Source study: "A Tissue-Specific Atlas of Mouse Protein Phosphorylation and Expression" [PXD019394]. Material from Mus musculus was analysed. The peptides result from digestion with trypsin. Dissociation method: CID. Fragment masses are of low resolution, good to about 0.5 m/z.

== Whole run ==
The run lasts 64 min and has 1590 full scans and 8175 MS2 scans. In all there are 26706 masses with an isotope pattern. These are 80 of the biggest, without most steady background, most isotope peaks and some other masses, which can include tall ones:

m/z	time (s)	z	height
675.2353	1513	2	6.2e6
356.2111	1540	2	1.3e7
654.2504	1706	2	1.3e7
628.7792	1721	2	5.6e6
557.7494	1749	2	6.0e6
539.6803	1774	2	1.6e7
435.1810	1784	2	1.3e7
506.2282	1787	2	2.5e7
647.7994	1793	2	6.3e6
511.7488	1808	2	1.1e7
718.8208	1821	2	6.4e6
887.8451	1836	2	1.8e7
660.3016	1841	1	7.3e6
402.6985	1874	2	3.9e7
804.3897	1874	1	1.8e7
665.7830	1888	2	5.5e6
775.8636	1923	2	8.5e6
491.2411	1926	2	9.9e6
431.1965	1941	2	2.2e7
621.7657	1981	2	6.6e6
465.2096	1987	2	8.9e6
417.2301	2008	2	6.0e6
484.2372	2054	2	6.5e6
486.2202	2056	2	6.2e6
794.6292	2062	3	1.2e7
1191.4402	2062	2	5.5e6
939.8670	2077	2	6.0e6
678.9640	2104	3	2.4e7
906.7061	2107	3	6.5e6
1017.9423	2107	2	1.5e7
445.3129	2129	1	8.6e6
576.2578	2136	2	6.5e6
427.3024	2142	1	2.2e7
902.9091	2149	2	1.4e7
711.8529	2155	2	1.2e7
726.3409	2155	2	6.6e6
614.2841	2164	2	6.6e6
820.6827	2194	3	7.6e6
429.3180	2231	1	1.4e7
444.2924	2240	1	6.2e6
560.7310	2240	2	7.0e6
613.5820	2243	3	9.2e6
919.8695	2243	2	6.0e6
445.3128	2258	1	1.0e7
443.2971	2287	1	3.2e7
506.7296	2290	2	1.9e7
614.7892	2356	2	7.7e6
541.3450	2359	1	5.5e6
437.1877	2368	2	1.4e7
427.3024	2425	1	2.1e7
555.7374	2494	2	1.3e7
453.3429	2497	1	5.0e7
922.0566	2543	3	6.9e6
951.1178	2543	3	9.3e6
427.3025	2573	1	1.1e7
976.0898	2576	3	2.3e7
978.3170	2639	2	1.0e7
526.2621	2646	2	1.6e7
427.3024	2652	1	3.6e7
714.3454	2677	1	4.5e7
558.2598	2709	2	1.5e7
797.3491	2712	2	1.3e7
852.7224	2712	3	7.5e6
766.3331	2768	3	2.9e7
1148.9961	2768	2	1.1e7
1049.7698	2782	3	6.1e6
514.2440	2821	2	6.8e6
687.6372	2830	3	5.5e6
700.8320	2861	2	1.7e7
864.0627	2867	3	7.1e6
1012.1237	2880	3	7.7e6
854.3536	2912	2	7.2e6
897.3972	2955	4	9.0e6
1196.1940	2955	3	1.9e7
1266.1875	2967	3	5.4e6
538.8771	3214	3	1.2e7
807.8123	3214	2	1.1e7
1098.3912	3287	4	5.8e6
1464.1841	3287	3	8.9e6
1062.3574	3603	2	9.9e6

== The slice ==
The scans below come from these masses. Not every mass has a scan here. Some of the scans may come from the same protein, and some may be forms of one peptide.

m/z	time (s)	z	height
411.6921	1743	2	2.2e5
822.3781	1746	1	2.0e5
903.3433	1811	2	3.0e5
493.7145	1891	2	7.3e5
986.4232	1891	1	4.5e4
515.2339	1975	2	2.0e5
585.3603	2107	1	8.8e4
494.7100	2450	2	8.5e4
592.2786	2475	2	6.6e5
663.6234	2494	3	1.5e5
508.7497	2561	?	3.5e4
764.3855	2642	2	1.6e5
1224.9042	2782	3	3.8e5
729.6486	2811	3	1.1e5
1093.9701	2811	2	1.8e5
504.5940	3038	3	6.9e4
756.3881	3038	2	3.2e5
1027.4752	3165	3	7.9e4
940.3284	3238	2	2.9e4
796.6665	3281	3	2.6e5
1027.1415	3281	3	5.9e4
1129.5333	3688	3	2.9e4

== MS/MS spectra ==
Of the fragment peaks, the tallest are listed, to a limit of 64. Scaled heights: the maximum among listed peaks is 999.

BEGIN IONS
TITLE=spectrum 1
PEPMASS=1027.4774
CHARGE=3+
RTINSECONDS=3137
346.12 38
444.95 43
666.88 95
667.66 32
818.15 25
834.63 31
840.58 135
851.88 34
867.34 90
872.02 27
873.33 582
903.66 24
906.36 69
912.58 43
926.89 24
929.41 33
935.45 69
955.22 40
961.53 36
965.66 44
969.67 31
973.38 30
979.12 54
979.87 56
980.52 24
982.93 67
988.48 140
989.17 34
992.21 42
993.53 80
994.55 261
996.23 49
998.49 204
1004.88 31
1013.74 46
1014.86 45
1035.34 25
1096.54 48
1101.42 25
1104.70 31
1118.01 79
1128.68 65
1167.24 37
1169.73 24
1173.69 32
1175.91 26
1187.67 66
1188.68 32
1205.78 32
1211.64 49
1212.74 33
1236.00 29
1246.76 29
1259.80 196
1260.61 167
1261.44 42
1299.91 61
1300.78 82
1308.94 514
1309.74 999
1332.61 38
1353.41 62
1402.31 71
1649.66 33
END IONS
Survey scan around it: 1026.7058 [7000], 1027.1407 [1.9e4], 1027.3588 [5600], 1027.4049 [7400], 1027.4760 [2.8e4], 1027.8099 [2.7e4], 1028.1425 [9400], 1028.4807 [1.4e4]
Marked peaks: 346.12 -> b3-H2O, 666.88 -> y12(2+), 840.58 -> y23-H3PO4(3+) or y22(3+), 867.34 -> y23-H2O(3+), 872.02 -> y15(2+), 873.33 -> y23(3+), 979.87 -> y17(2+), 994.55 -> precursor-H3PO4(3+), 1128.68 -> y20(2+), 1211.64 -> y22-H3PO4(2+), 1308.94 -> y23(2+), 1332.61 -> y12, 1402.31 -> y25(2+), 1649.66 -> b15-H3PO4
Proposed peptide: YLSVPPS(ph)PSISESRS(ph)PPEGDTTLFLSR picked at isotope +1
Assignment confidence: weak
Runners-up: YLSVPPS(ph)PSISES(ph)RSPPEGDTTLFLSR picked at isotope +1, very weak

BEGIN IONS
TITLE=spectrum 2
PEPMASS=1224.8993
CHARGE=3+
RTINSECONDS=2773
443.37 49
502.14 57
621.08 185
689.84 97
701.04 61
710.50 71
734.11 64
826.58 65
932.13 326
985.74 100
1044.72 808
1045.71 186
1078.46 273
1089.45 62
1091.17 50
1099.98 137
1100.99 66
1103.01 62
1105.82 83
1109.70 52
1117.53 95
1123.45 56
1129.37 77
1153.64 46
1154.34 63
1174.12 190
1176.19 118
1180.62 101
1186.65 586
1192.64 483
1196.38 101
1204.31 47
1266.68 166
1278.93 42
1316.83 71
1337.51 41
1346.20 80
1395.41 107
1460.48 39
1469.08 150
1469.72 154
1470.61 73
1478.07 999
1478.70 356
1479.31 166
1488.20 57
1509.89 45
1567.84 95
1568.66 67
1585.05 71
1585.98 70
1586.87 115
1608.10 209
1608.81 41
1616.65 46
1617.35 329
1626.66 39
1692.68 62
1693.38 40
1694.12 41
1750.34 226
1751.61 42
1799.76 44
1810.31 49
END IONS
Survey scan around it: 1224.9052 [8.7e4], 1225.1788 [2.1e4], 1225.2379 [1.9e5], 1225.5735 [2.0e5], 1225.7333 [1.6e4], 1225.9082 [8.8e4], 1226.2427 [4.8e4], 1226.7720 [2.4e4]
Marked peaks: 502.14 -> y4, 621.08 -> b6-H3PO4, 689.84 -> y12(2+), 826.58 -> y15(2+), 932.13 -> y17(2+), 985.74 -> y28(3+), 1044.72 -> y19(2+), 1078.46 -> y30(3+), 1099.98 -> y20-H2O(2+), 1153.64 -> y10, 1192.64 -> precursor-H3PO4(3+), 1196.38 -> b23(2+), 1316.83 -> y25(2+), 1395.41 -> b27(2+), 1469.08 -> y28-H2O(2+) or y28-NH3(2+), 1478.07 -> y28(2+), 1608.10 -> y30-H2O(2+) or y30-NH3(2+), 1616.65 -> y30(2+)
Proposed peptide: TAST(ph)PT(ph)PPQTGGSLEPQPNGESPQVAVIIRPDDR
Assignment confidence: very weak
Runners-up: TAS(ph)TPT(ph)PPQTGGSLEPQPNGESPQVAVIIRPDDR, very weak; TAS(ph)T(ph)PTPPQTGGSLEPQPNGESPQVAVIIRPDDR, very weak; TAST(ph)PTPPQTGGS(ph)LEPQPNGESPQVAVIIRPDDR, very weak

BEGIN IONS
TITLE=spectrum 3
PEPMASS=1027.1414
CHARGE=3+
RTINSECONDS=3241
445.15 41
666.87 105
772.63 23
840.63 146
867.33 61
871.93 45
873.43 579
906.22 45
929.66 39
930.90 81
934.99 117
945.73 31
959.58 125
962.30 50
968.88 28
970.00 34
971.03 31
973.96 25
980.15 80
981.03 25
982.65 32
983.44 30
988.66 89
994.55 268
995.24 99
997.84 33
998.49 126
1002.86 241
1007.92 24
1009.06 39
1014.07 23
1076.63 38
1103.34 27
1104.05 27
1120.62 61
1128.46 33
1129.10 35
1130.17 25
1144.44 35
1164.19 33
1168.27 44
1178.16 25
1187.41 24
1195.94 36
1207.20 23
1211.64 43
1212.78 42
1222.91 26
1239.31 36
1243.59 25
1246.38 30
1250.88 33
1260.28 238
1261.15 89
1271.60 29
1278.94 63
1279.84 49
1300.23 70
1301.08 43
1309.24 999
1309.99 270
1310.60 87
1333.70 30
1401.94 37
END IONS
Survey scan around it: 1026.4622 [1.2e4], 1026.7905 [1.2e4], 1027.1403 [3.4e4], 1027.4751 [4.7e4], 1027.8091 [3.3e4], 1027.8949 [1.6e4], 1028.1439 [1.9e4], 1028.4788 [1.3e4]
Marked peaks: 666.87 -> y12(2+), 840.63 -> y23-H3PO4(3+) or y22(3+), 871.93 -> y15(2+), 873.43 -> y23(3+) or y24-H3PO4(3+), 930.90 -> y17-H3PO4(2+), 980.15 -> y17(2+), 994.55 -> precursor-H3PO4(3+), 1211.64 -> y22-H3PO4(2+), 1260.28 -> y23-H3PO4(2+) or y22(2+), 1309.24 -> y23(2+), 1309.99 -> y24-H3PO4(2+)
Proposed peptide: YLSVPPS(ph)PSISESRS(ph)PPEGDTTLFLSR
Assignment confidence: weak
Runners-up: YLSVPPS(ph)PSISES(ph)RSPPEGDTTLFLSR, very weak; YLSVPPSPS(ph)ISESRS(ph)PPEGDTTLFLSR, very weak

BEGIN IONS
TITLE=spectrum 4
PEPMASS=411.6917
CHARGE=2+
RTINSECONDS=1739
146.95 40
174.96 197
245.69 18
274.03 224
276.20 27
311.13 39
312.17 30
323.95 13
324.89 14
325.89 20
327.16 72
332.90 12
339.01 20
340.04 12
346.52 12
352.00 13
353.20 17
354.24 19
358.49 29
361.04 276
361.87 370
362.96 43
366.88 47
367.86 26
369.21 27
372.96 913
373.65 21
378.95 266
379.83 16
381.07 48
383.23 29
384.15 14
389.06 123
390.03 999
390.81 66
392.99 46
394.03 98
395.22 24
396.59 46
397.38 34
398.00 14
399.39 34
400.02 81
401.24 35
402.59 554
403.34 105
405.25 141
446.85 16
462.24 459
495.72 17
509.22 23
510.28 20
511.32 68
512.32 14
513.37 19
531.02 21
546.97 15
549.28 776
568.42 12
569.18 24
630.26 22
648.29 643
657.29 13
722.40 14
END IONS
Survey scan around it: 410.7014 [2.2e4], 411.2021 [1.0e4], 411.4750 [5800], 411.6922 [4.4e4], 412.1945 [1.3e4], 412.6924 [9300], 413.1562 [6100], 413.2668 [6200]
Marked peaks: 146.95 -> a1, 174.96 -> b1 or y1, 274.03 -> b2, 276.20 -> y2, 361.04 -> b3, 400.02 -> b4-H2O, 402.59 -> precursor-H2O(2+), 405.25 -> y3, 462.24 -> y4, 549.28 -> y5, 648.29 -> y6
Proposed peptide: (carb)-MVSGETR
Assignment confidence: strong
Runners-up: none

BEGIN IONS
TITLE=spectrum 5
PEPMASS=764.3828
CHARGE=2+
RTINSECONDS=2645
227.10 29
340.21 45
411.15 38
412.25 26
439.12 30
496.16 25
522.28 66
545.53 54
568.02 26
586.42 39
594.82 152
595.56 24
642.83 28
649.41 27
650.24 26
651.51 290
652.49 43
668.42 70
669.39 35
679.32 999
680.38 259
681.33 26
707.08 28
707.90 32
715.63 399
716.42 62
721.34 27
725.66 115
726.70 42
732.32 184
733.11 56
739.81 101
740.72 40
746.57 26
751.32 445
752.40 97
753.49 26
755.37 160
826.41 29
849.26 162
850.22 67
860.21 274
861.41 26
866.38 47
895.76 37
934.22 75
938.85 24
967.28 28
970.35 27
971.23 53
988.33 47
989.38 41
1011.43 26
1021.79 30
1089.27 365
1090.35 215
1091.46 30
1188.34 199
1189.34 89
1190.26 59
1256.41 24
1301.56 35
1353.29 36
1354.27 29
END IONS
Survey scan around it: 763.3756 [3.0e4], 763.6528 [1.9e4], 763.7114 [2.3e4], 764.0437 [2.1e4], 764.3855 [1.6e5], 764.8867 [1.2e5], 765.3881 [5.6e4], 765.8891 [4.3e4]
Marked peaks: 227.10 -> b2, 340.21 -> b3, 411.15 -> a4, 439.12 -> b4, 496.16 -> y8-H3PO4(2+), 522.28 -> b5-H2O, 594.82 -> y9(2+), 651.51 -> y10(2+) or b6-NH3, 668.42 -> b6, 669.39 -> b6 iso1, 679.32 -> y5, 680.38 -> y5 iso1, 707.90 -> y11(2+), 715.63 -> precursor-H3PO4(2+), 751.32 -> b7-H3PO4, 752.40 -> b7-H3PO4 iso1, 755.37 -> precursor-H2O(2+), 849.26 -> b7, 850.22 -> b7 iso1, 860.21 -> y6, 970.35 -> y7-H2O, 971.23 -> y7-NH3, 988.33 -> y7, 1089.27 -> y8, 1188.34 -> y9, 1189.34 -> y9 iso1, 1301.56 -> y10
Proposed peptide: ILIVTQT(ph)PPYM(ox)R
Assignment confidence: very strong
Runners-up: none

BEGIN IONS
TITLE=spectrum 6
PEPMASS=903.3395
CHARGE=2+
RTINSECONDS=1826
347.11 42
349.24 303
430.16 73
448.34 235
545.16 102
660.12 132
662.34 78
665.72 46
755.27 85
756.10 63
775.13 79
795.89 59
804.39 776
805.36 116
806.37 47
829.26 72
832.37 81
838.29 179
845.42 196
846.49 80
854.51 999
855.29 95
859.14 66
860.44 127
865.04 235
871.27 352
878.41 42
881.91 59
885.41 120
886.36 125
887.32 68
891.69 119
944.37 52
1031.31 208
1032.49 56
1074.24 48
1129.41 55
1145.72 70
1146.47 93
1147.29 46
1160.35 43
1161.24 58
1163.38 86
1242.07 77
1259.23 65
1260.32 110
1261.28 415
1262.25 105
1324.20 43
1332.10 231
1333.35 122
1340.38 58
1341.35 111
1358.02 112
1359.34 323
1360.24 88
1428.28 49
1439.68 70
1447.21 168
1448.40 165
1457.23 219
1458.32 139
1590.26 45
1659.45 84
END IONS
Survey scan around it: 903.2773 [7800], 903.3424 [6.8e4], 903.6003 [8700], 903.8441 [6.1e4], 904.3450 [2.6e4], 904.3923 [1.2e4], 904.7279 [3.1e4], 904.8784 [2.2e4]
Marked peaks: 349.24 -> y3, 430.16 -> y4-H2O, 448.34 -> y4, 545.16 -> b5, 660.12 -> b6, 662.34 -> y6, 755.27 -> y14-H3PO4(2+), 775.13 -> b7, 804.39 -> y14(2+), 829.26 -> y7, 854.51 -> precursor-H3PO4(2+), 944.37 -> y8, 1031.31 -> y9, 1032.49 -> y9 iso1, 1129.41 -> y10-NH3, 1146.47 -> y10, 1147.29 -> y10 iso1, 1161.24 -> b11-H3PO4, 1163.38 -> y11-H3PO4, 1259.23 -> b11, 1260.32 -> b12-H3PO4, 1261.28 -> y11, 1262.25 -> y11 iso1, 1332.10 -> y12, 1340.38 -> b12-H2O, 1359.34 -> b13-H3PO4, 1360.24 -> b13-H3PO4 iso1, 1447.21 -> y13, 1448.40 -> y13 iso1, 1457.23 -> b13, 1458.32 -> b13 iso1, 1590.26 -> y14-NH3, 1659.45 -> b15
Proposed peptide: VVC(cam)DADDSDS(ph)DVVSDK
Assignment confidence: strong
Runners-up: none

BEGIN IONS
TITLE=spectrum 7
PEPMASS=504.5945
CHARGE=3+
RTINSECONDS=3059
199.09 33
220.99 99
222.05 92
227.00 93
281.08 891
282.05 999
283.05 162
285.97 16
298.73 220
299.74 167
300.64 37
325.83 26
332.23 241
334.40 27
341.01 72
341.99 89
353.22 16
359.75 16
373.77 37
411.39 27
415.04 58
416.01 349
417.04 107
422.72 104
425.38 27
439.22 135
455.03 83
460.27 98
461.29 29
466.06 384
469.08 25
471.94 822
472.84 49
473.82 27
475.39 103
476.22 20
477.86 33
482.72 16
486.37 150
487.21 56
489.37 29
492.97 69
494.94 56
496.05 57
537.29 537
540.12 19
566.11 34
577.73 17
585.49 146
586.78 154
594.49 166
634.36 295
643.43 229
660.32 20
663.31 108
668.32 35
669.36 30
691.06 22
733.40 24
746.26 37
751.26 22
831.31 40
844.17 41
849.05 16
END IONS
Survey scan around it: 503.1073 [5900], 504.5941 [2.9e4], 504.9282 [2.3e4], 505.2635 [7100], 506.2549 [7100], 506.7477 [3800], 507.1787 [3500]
Against scan 5, this peptide measures about 15.99 Da lighter. The peaks in common include scan 5's b2, b4 and b6. Shifted by that mass, divided by the ion's charge: that scan's y5 to 663.31, y6 to 844.17, y9(2+) to 586.78.
Marked peaks: 199.09 -> a2, 227.00 -> b2, 332.23 -> y5(2+), 373.77 -> y6-H3PO4(2+), 416.01 -> b7-H2O(2+), 422.72 -> y6(2+), 439.22 -> b4, 469.08 -> y3, 471.94 -> precursor-H3PO4(3+), 537.29 -> y8(2+), 566.11 -> y4, 586.78 -> y9(2+), 634.36 -> y10-H2O(2+), 643.43 -> y10(2+), 663.31 -> y5, 668.32 -> b6, 746.26 -> y6-H3PO4, 831.31 -> b7-H2O, 844.17 -> y6
Proposed peptide: ILIVTQT(ph)PPYMR
Assignment confidence: very strong
Runners-up: none

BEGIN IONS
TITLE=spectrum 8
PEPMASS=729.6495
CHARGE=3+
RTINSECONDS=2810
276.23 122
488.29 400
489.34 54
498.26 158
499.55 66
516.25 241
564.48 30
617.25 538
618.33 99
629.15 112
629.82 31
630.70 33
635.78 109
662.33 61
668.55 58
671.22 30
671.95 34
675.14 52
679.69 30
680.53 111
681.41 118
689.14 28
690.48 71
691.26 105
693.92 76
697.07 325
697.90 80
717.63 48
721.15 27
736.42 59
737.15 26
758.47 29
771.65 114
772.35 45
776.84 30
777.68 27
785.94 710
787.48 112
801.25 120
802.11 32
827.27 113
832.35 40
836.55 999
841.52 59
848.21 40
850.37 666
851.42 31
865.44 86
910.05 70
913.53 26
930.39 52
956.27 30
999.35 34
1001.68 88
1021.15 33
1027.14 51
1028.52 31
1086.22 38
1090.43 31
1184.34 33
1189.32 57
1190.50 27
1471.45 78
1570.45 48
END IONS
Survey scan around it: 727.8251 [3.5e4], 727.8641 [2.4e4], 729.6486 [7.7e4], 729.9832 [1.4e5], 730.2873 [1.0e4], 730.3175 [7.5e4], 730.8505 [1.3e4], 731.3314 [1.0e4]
Marked peaks: 276.23 -> y2, 488.29 -> y4, 489.34 -> y4 iso1, 498.26 -> b5-H2O, 516.25 -> b5, 617.25 -> y5, 618.33 -> y5 iso1, 629.15 -> y10(2+), 693.92 -> y11(2+), 697.07 -> precursor-H3PO4(3+), 736.42 -> b13(2+), 776.84 -> b14-H2O(2+), 785.94 -> b14(2+), 787.48 -> y14-H3PO4(2+) or y13(2+), 801.25 -> b8 or b15-H3PO4(2+), 827.27 -> y14-H2O(2+), 836.55 -> y14(2+), 850.37 -> b15(2+), 910.05 -> y15(2+), 930.39 -> b9, 956.27 -> b17(2+), 999.35 -> y9-H3PO4, 1001.68 -> y17(2+), 1090.43 -> b10, 1471.45 -> b13, 1570.45 -> b14
Proposed peptide: ALPSFPTSEC(cam)VS(ph)DVEPDTR
Assignment confidence: very strong
Runners-up: none

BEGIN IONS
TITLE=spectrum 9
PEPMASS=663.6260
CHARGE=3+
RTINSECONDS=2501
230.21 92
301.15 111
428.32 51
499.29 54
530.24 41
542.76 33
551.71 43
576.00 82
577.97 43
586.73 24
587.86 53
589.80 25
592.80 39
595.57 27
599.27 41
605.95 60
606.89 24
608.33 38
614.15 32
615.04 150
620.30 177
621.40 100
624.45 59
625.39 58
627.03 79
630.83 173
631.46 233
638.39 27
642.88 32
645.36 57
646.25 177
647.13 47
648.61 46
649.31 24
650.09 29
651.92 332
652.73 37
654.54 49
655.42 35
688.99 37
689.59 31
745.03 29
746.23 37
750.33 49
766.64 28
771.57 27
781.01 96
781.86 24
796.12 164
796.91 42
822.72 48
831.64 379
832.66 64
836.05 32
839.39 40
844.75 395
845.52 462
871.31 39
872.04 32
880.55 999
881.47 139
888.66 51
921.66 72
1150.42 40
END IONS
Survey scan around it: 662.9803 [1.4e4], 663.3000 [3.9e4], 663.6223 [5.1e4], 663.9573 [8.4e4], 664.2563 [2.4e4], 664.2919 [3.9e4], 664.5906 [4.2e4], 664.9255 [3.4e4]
Marked peaks: 230.21 -> b2, 301.15 -> b3, 608.33 -> y10-H3PO4(2+), 615.04 -> y4, 631.46 -> precursor-H3PO4(3+), 746.23 -> y5, 796.12 -> y13-H3PO4(2+) or y12(2+), 831.64 -> y14-H3PO4(2+), 844.75 -> y13(2+), 880.55 -> y14(2+)
Proposed peptide: TQAPPT(ph)PDKVQMT(ph)WTK
Assignment confidence: strong
Runners-up: none

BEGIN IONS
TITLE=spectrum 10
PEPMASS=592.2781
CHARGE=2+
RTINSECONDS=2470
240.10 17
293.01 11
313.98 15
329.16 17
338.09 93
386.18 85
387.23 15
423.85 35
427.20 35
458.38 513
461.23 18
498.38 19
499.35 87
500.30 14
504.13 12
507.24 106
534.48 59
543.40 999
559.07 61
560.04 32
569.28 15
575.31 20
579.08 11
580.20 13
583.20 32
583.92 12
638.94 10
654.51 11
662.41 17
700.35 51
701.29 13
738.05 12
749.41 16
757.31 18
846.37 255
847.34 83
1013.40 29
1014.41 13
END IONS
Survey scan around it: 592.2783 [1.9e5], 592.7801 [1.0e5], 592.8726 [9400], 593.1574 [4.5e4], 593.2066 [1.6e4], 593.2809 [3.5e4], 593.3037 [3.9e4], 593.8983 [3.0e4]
Marked peaks: 240.10 -> b3-H3PO4, 329.16 -> y3, 338.09 -> b3, 386.18 -> y4, 387.23 -> y4 iso1, 423.85 -> y8(2+), 458.38 -> y9-H3PO4(2+), 499.35 -> y5, 500.30 -> y5 iso1, 507.24 -> y9(2+), 543.40 -> precursor-H3PO4(2+), 583.20 -> precursor-H2O(2+), 700.35 -> b7-H3PO4, 701.29 -> b7-H3PO4 iso1, 757.31 -> b8-H3PO4, 846.37 -> y8, 847.34 -> y8 iso1, 1013.40 -> y9, 1014.41 -> y9 iso1
Proposed peptide: GLS(ph)PSYLGGPR
Assignment confidence: very strong
Runners-up: none

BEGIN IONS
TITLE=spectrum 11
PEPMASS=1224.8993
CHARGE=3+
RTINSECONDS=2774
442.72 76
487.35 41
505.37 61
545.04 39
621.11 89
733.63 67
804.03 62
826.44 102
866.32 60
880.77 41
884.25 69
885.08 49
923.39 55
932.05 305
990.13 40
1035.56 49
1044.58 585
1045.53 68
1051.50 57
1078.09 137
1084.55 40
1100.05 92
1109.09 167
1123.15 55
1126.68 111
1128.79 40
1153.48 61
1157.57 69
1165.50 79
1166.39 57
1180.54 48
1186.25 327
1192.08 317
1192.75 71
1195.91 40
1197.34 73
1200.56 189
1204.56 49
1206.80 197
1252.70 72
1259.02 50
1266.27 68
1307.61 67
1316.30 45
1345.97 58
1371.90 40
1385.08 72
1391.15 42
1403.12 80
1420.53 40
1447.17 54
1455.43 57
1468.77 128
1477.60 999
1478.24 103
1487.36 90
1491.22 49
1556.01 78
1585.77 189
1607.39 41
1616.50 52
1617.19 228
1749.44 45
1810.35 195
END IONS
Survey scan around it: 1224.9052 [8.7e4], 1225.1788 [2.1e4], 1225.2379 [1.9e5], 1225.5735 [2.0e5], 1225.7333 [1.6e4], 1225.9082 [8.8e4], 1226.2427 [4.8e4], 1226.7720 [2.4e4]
Marked peaks: 442.72 -> y7(2+), 621.11 -> b6-H3PO4, 826.44 -> y15(2+), 932.05 -> y17(2+), 1035.56 -> y19-H2O(2+), 1044.58 -> y19(2+), 1100.05 -> y20-H2O(2+), 1109.09 -> y20(2+), 1153.48 -> y10, 1192.08 -> precursor-H3PO4(3+), 1200.56 -> y22-H2O(2+) or y22-NH3(2+), 1266.27 -> y24(2+), 1403.12 -> b28-H3PO4(2+), 1468.77 -> y28-H2O(2+), 1477.60 -> y28(2+), 1585.77 -> b31-H3PO4(2+) or b15, 1617.19 -> y30(2+)
Proposed peptide: TAST(ph)PT(ph)PPQTGGSLEPQPNGESPQVAVIIRPDDR
Assignment confidence: very weak
Runners-up: TAS(ph)T(ph)PTPPQTGGSLEPQPNGESPQVAVIIRPDDR, very weak; TAS(ph)TPT(ph)PPQTGGSLEPQPNGESPQVAVIIRPDDR, very weak; T(ph)AST(ph)PTPPQTGGSLEPQPNGESPQVAVIIRPDDR, very weak

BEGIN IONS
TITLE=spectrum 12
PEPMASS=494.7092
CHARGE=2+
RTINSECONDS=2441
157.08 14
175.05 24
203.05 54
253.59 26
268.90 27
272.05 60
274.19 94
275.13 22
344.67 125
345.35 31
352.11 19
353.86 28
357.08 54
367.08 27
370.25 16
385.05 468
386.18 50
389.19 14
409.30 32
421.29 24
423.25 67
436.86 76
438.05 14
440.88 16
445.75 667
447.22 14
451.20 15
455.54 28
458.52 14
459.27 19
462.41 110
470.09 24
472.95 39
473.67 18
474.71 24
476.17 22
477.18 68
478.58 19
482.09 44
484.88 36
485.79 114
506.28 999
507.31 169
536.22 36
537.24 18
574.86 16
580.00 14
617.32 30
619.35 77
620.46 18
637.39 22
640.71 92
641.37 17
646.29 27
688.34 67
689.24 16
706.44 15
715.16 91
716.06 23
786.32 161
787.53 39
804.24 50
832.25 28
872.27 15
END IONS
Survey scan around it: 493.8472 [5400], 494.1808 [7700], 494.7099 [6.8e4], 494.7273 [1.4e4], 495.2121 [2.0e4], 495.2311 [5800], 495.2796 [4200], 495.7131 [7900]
Marked peaks: 203.05 -> b2, 272.05 -> b3-H3PO4, 344.67 -> y6-H3PO4(2+), 385.05 -> b4-H3PO4, 386.18 -> b4-H3PO4 iso1, 409.30 -> y3, 445.75 -> precursor-H3PO4(2+), 482.09 -> b5-H3PO4, 485.79 -> precursor-H2O(2+), 506.28 -> y4, 507.31 -> y4 iso1, 619.35 -> y5, 620.46 -> y5 iso1, 688.34 -> y6-H3PO4, 689.24 -> y6-H3PO4 iso1, 786.32 -> y6
Proposed peptide: SDS(ph)LPSFR
Assignment confidence: strong
Runners-up: none

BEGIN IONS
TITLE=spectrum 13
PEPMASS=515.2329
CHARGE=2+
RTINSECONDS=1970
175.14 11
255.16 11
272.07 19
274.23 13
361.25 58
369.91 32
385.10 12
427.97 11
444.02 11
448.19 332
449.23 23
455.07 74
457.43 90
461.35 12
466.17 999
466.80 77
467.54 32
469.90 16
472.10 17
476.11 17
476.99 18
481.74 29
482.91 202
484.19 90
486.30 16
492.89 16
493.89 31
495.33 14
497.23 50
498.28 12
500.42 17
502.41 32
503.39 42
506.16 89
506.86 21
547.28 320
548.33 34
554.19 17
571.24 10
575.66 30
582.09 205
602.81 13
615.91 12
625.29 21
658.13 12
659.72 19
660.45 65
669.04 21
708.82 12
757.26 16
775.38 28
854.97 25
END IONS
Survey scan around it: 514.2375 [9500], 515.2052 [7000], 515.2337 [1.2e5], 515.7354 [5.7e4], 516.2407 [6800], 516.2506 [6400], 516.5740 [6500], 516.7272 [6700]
Marked peaks: 272.07 -> b3-H3PO4, 361.25 -> y3, 369.91 -> b3, 385.10 -> b4-H3PO4, 448.19 -> y4, 449.23 -> y4 iso1, 455.07 -> a4, 466.17 -> precursor-H3PO4(2+), 482.91 -> b4, 484.19 -> b5-H3PO4, 506.16 -> precursor-H2O(2+), 547.28 -> y5, 548.33 -> y5 iso1, 571.24 -> b6-H3PO4, 582.09 -> b5, 660.45 -> y6, 669.04 -> b6, 775.38 -> y7
Proposed peptide: SS(ph)DIVSSVR
Assignment confidence: weak
Runners-up: S(ph)SDIVSSVR, very weak

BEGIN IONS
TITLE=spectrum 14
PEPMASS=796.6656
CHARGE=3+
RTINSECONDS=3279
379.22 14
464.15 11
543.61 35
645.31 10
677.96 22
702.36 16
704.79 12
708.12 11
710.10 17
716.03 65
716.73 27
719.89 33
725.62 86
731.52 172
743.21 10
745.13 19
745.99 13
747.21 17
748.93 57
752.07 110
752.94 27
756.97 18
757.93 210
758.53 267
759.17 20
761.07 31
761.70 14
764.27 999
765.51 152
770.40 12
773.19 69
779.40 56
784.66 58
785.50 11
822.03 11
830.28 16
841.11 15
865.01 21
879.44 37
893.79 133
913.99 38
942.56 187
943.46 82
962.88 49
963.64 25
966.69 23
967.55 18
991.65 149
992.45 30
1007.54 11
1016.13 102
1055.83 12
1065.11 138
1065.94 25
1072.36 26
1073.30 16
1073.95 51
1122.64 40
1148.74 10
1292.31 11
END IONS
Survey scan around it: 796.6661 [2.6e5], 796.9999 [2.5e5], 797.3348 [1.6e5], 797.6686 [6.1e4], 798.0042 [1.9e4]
Marked peaks: 748.93 -> y18(3+), 752.07 -> b14-H3PO4(2+), 764.27 -> precursor-H3PO4(3+), 773.19 -> y13-H3PO4(2+), 879.44 -> y14(2+), 913.99 -> y15-H3PO4(2+), 942.56 -> y16-H3PO4(2+), 962.88 -> y15(2+), 991.65 -> y16(2+), 1016.13 -> y17-H3PO4(2+), 1065.11 -> y17(2+), 1072.36 -> b19-H3PO4(2+), 1122.64 -> y18(2+)
Proposed peptide: GSDFGS(ph)DISYNS(ph)PILHVYEK
Assignment confidence: weak
Runners-up: GSDFGS(ph)DIS(ph)YNSPILHVYEK, very weak

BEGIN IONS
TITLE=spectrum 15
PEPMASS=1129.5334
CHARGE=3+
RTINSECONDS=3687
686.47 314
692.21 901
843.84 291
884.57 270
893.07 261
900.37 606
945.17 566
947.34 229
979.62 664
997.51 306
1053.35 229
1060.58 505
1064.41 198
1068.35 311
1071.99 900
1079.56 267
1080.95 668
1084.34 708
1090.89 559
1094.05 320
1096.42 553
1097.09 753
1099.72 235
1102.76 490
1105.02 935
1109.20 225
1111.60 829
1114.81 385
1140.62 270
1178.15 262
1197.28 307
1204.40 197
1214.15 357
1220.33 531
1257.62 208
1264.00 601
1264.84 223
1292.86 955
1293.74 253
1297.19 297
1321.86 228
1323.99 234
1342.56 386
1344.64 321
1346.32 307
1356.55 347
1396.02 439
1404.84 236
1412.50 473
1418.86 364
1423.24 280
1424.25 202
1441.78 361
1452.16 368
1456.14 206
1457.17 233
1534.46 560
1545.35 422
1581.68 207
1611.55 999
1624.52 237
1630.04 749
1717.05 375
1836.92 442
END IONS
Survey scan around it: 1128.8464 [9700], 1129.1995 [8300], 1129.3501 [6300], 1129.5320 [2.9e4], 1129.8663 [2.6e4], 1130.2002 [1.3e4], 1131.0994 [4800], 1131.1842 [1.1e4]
Marked peaks: none
Proposed peptide: no peptide assigned

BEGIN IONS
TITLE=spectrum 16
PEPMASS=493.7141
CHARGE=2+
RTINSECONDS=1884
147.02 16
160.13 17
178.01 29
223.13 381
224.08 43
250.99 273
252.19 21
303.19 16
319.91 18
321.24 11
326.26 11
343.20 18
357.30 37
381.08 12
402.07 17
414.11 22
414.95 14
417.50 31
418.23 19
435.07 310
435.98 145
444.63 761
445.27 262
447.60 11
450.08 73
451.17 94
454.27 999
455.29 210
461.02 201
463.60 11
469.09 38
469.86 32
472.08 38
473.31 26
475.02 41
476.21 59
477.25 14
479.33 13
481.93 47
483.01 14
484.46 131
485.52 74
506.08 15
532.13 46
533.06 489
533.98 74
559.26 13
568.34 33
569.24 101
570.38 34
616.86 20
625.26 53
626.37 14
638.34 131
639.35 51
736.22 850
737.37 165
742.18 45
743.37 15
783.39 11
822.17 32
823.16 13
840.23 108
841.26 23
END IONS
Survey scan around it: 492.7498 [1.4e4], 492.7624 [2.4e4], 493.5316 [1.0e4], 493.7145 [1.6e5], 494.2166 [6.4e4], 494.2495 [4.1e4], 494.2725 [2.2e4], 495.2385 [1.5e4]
Marked peaks: 223.13 -> a2, 250.99 -> b2, 357.30 -> y3, 435.07 -> b4-H3PO4, 444.63 -> precursor-H3PO4(2+), 450.08 -> y7(2+), 454.27 -> y4, 455.29 -> y4 iso1, 484.46 -> precursor-H2O(2+), 532.13 -> b5-H3PO4, 533.06 -> b4, 533.98 -> b4 iso1, 569.24 -> y5, 570.38 -> y5 iso1, 638.34 -> y6-H3PO4, 639.35 -> y6-H3PO4 iso1, 736.22 -> y6, 737.37 -> y6 iso1, 742.18 -> b7-H3PO4, 743.37 -> b7-H3PO4 iso1, 822.17 -> b7-H2O, 823.16 -> b7-H2O iso1, 840.23 -> b7, 841.26 -> b7 iso1
Proposed peptide: SYS(ph)DPPLK
Assignment confidence: very strong
Runners-up: none

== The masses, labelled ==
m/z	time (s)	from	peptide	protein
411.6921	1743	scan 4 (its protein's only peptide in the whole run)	(carb)-MVSGETR	Ldhc (rests on one peptide)
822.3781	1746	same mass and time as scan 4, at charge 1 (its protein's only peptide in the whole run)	(carb)-MVSGETR	Ldhc (rests on one peptide)
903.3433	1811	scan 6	VVC(cam)DADDSDS(ph)DVVSDK	Iws1
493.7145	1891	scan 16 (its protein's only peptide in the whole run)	SYS(ph)DPPLK	Hnrnpf (rests on one peptide)
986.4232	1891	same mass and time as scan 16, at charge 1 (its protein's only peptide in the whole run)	SYS(ph)DPPLK	Hnrnpf (rests on one peptide)
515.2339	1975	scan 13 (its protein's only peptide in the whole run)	SS(ph)DIVSSVR (site uncertain)	Gapvd1 (rests on one peptide)
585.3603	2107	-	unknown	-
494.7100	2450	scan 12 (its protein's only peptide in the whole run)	SDS(ph)LPSFR	Mast4 (rests on one peptide)
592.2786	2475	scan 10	GLS(ph)PSYLGGPR	Dido1
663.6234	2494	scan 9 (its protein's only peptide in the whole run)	TQAPPT(ph)PDKVQMT(ph)WTK	Slc12a7 (rests on one peptide)
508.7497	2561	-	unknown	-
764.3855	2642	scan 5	ILIVTQT(ph)PPYM(ox)R	Larp1
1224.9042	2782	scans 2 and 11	TAST(ph)PT(ph)PPQTGGSLEPQPNGESPQVAVIIRPDDR (only a guess)	Eif4g1, if the peptide is right
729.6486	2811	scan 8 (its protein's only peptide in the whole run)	ALPSFPTSEC(cam)VS(ph)DVEPDTR	Ddx54 (rests on one peptide)
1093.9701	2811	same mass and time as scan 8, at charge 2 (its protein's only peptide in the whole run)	ALPSFPTSEC(cam)VS(ph)DVEPDTR	Ddx54 (rests on one peptide)
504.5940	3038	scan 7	ILIVTQT(ph)PPYMR	Larp1
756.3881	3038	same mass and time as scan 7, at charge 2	ILIVTQT(ph)PPYMR	Larp1
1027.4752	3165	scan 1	YLSVPPS(ph)PSISESRS(ph)PPEGDTTLFLSR picked at isotope +1 (uncertain)	Dido1, if the peptide is right
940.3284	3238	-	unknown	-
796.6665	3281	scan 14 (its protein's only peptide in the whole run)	GSDFGS(ph)DISYNS(ph)PILHVYEK (site uncertain)	Nrk (rests on one peptide)
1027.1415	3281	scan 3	YLSVPPS(ph)PSISESRS(ph)PPEGDTTLFLSR (uncertain)	Dido1, if the peptide is right
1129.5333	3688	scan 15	unknown	-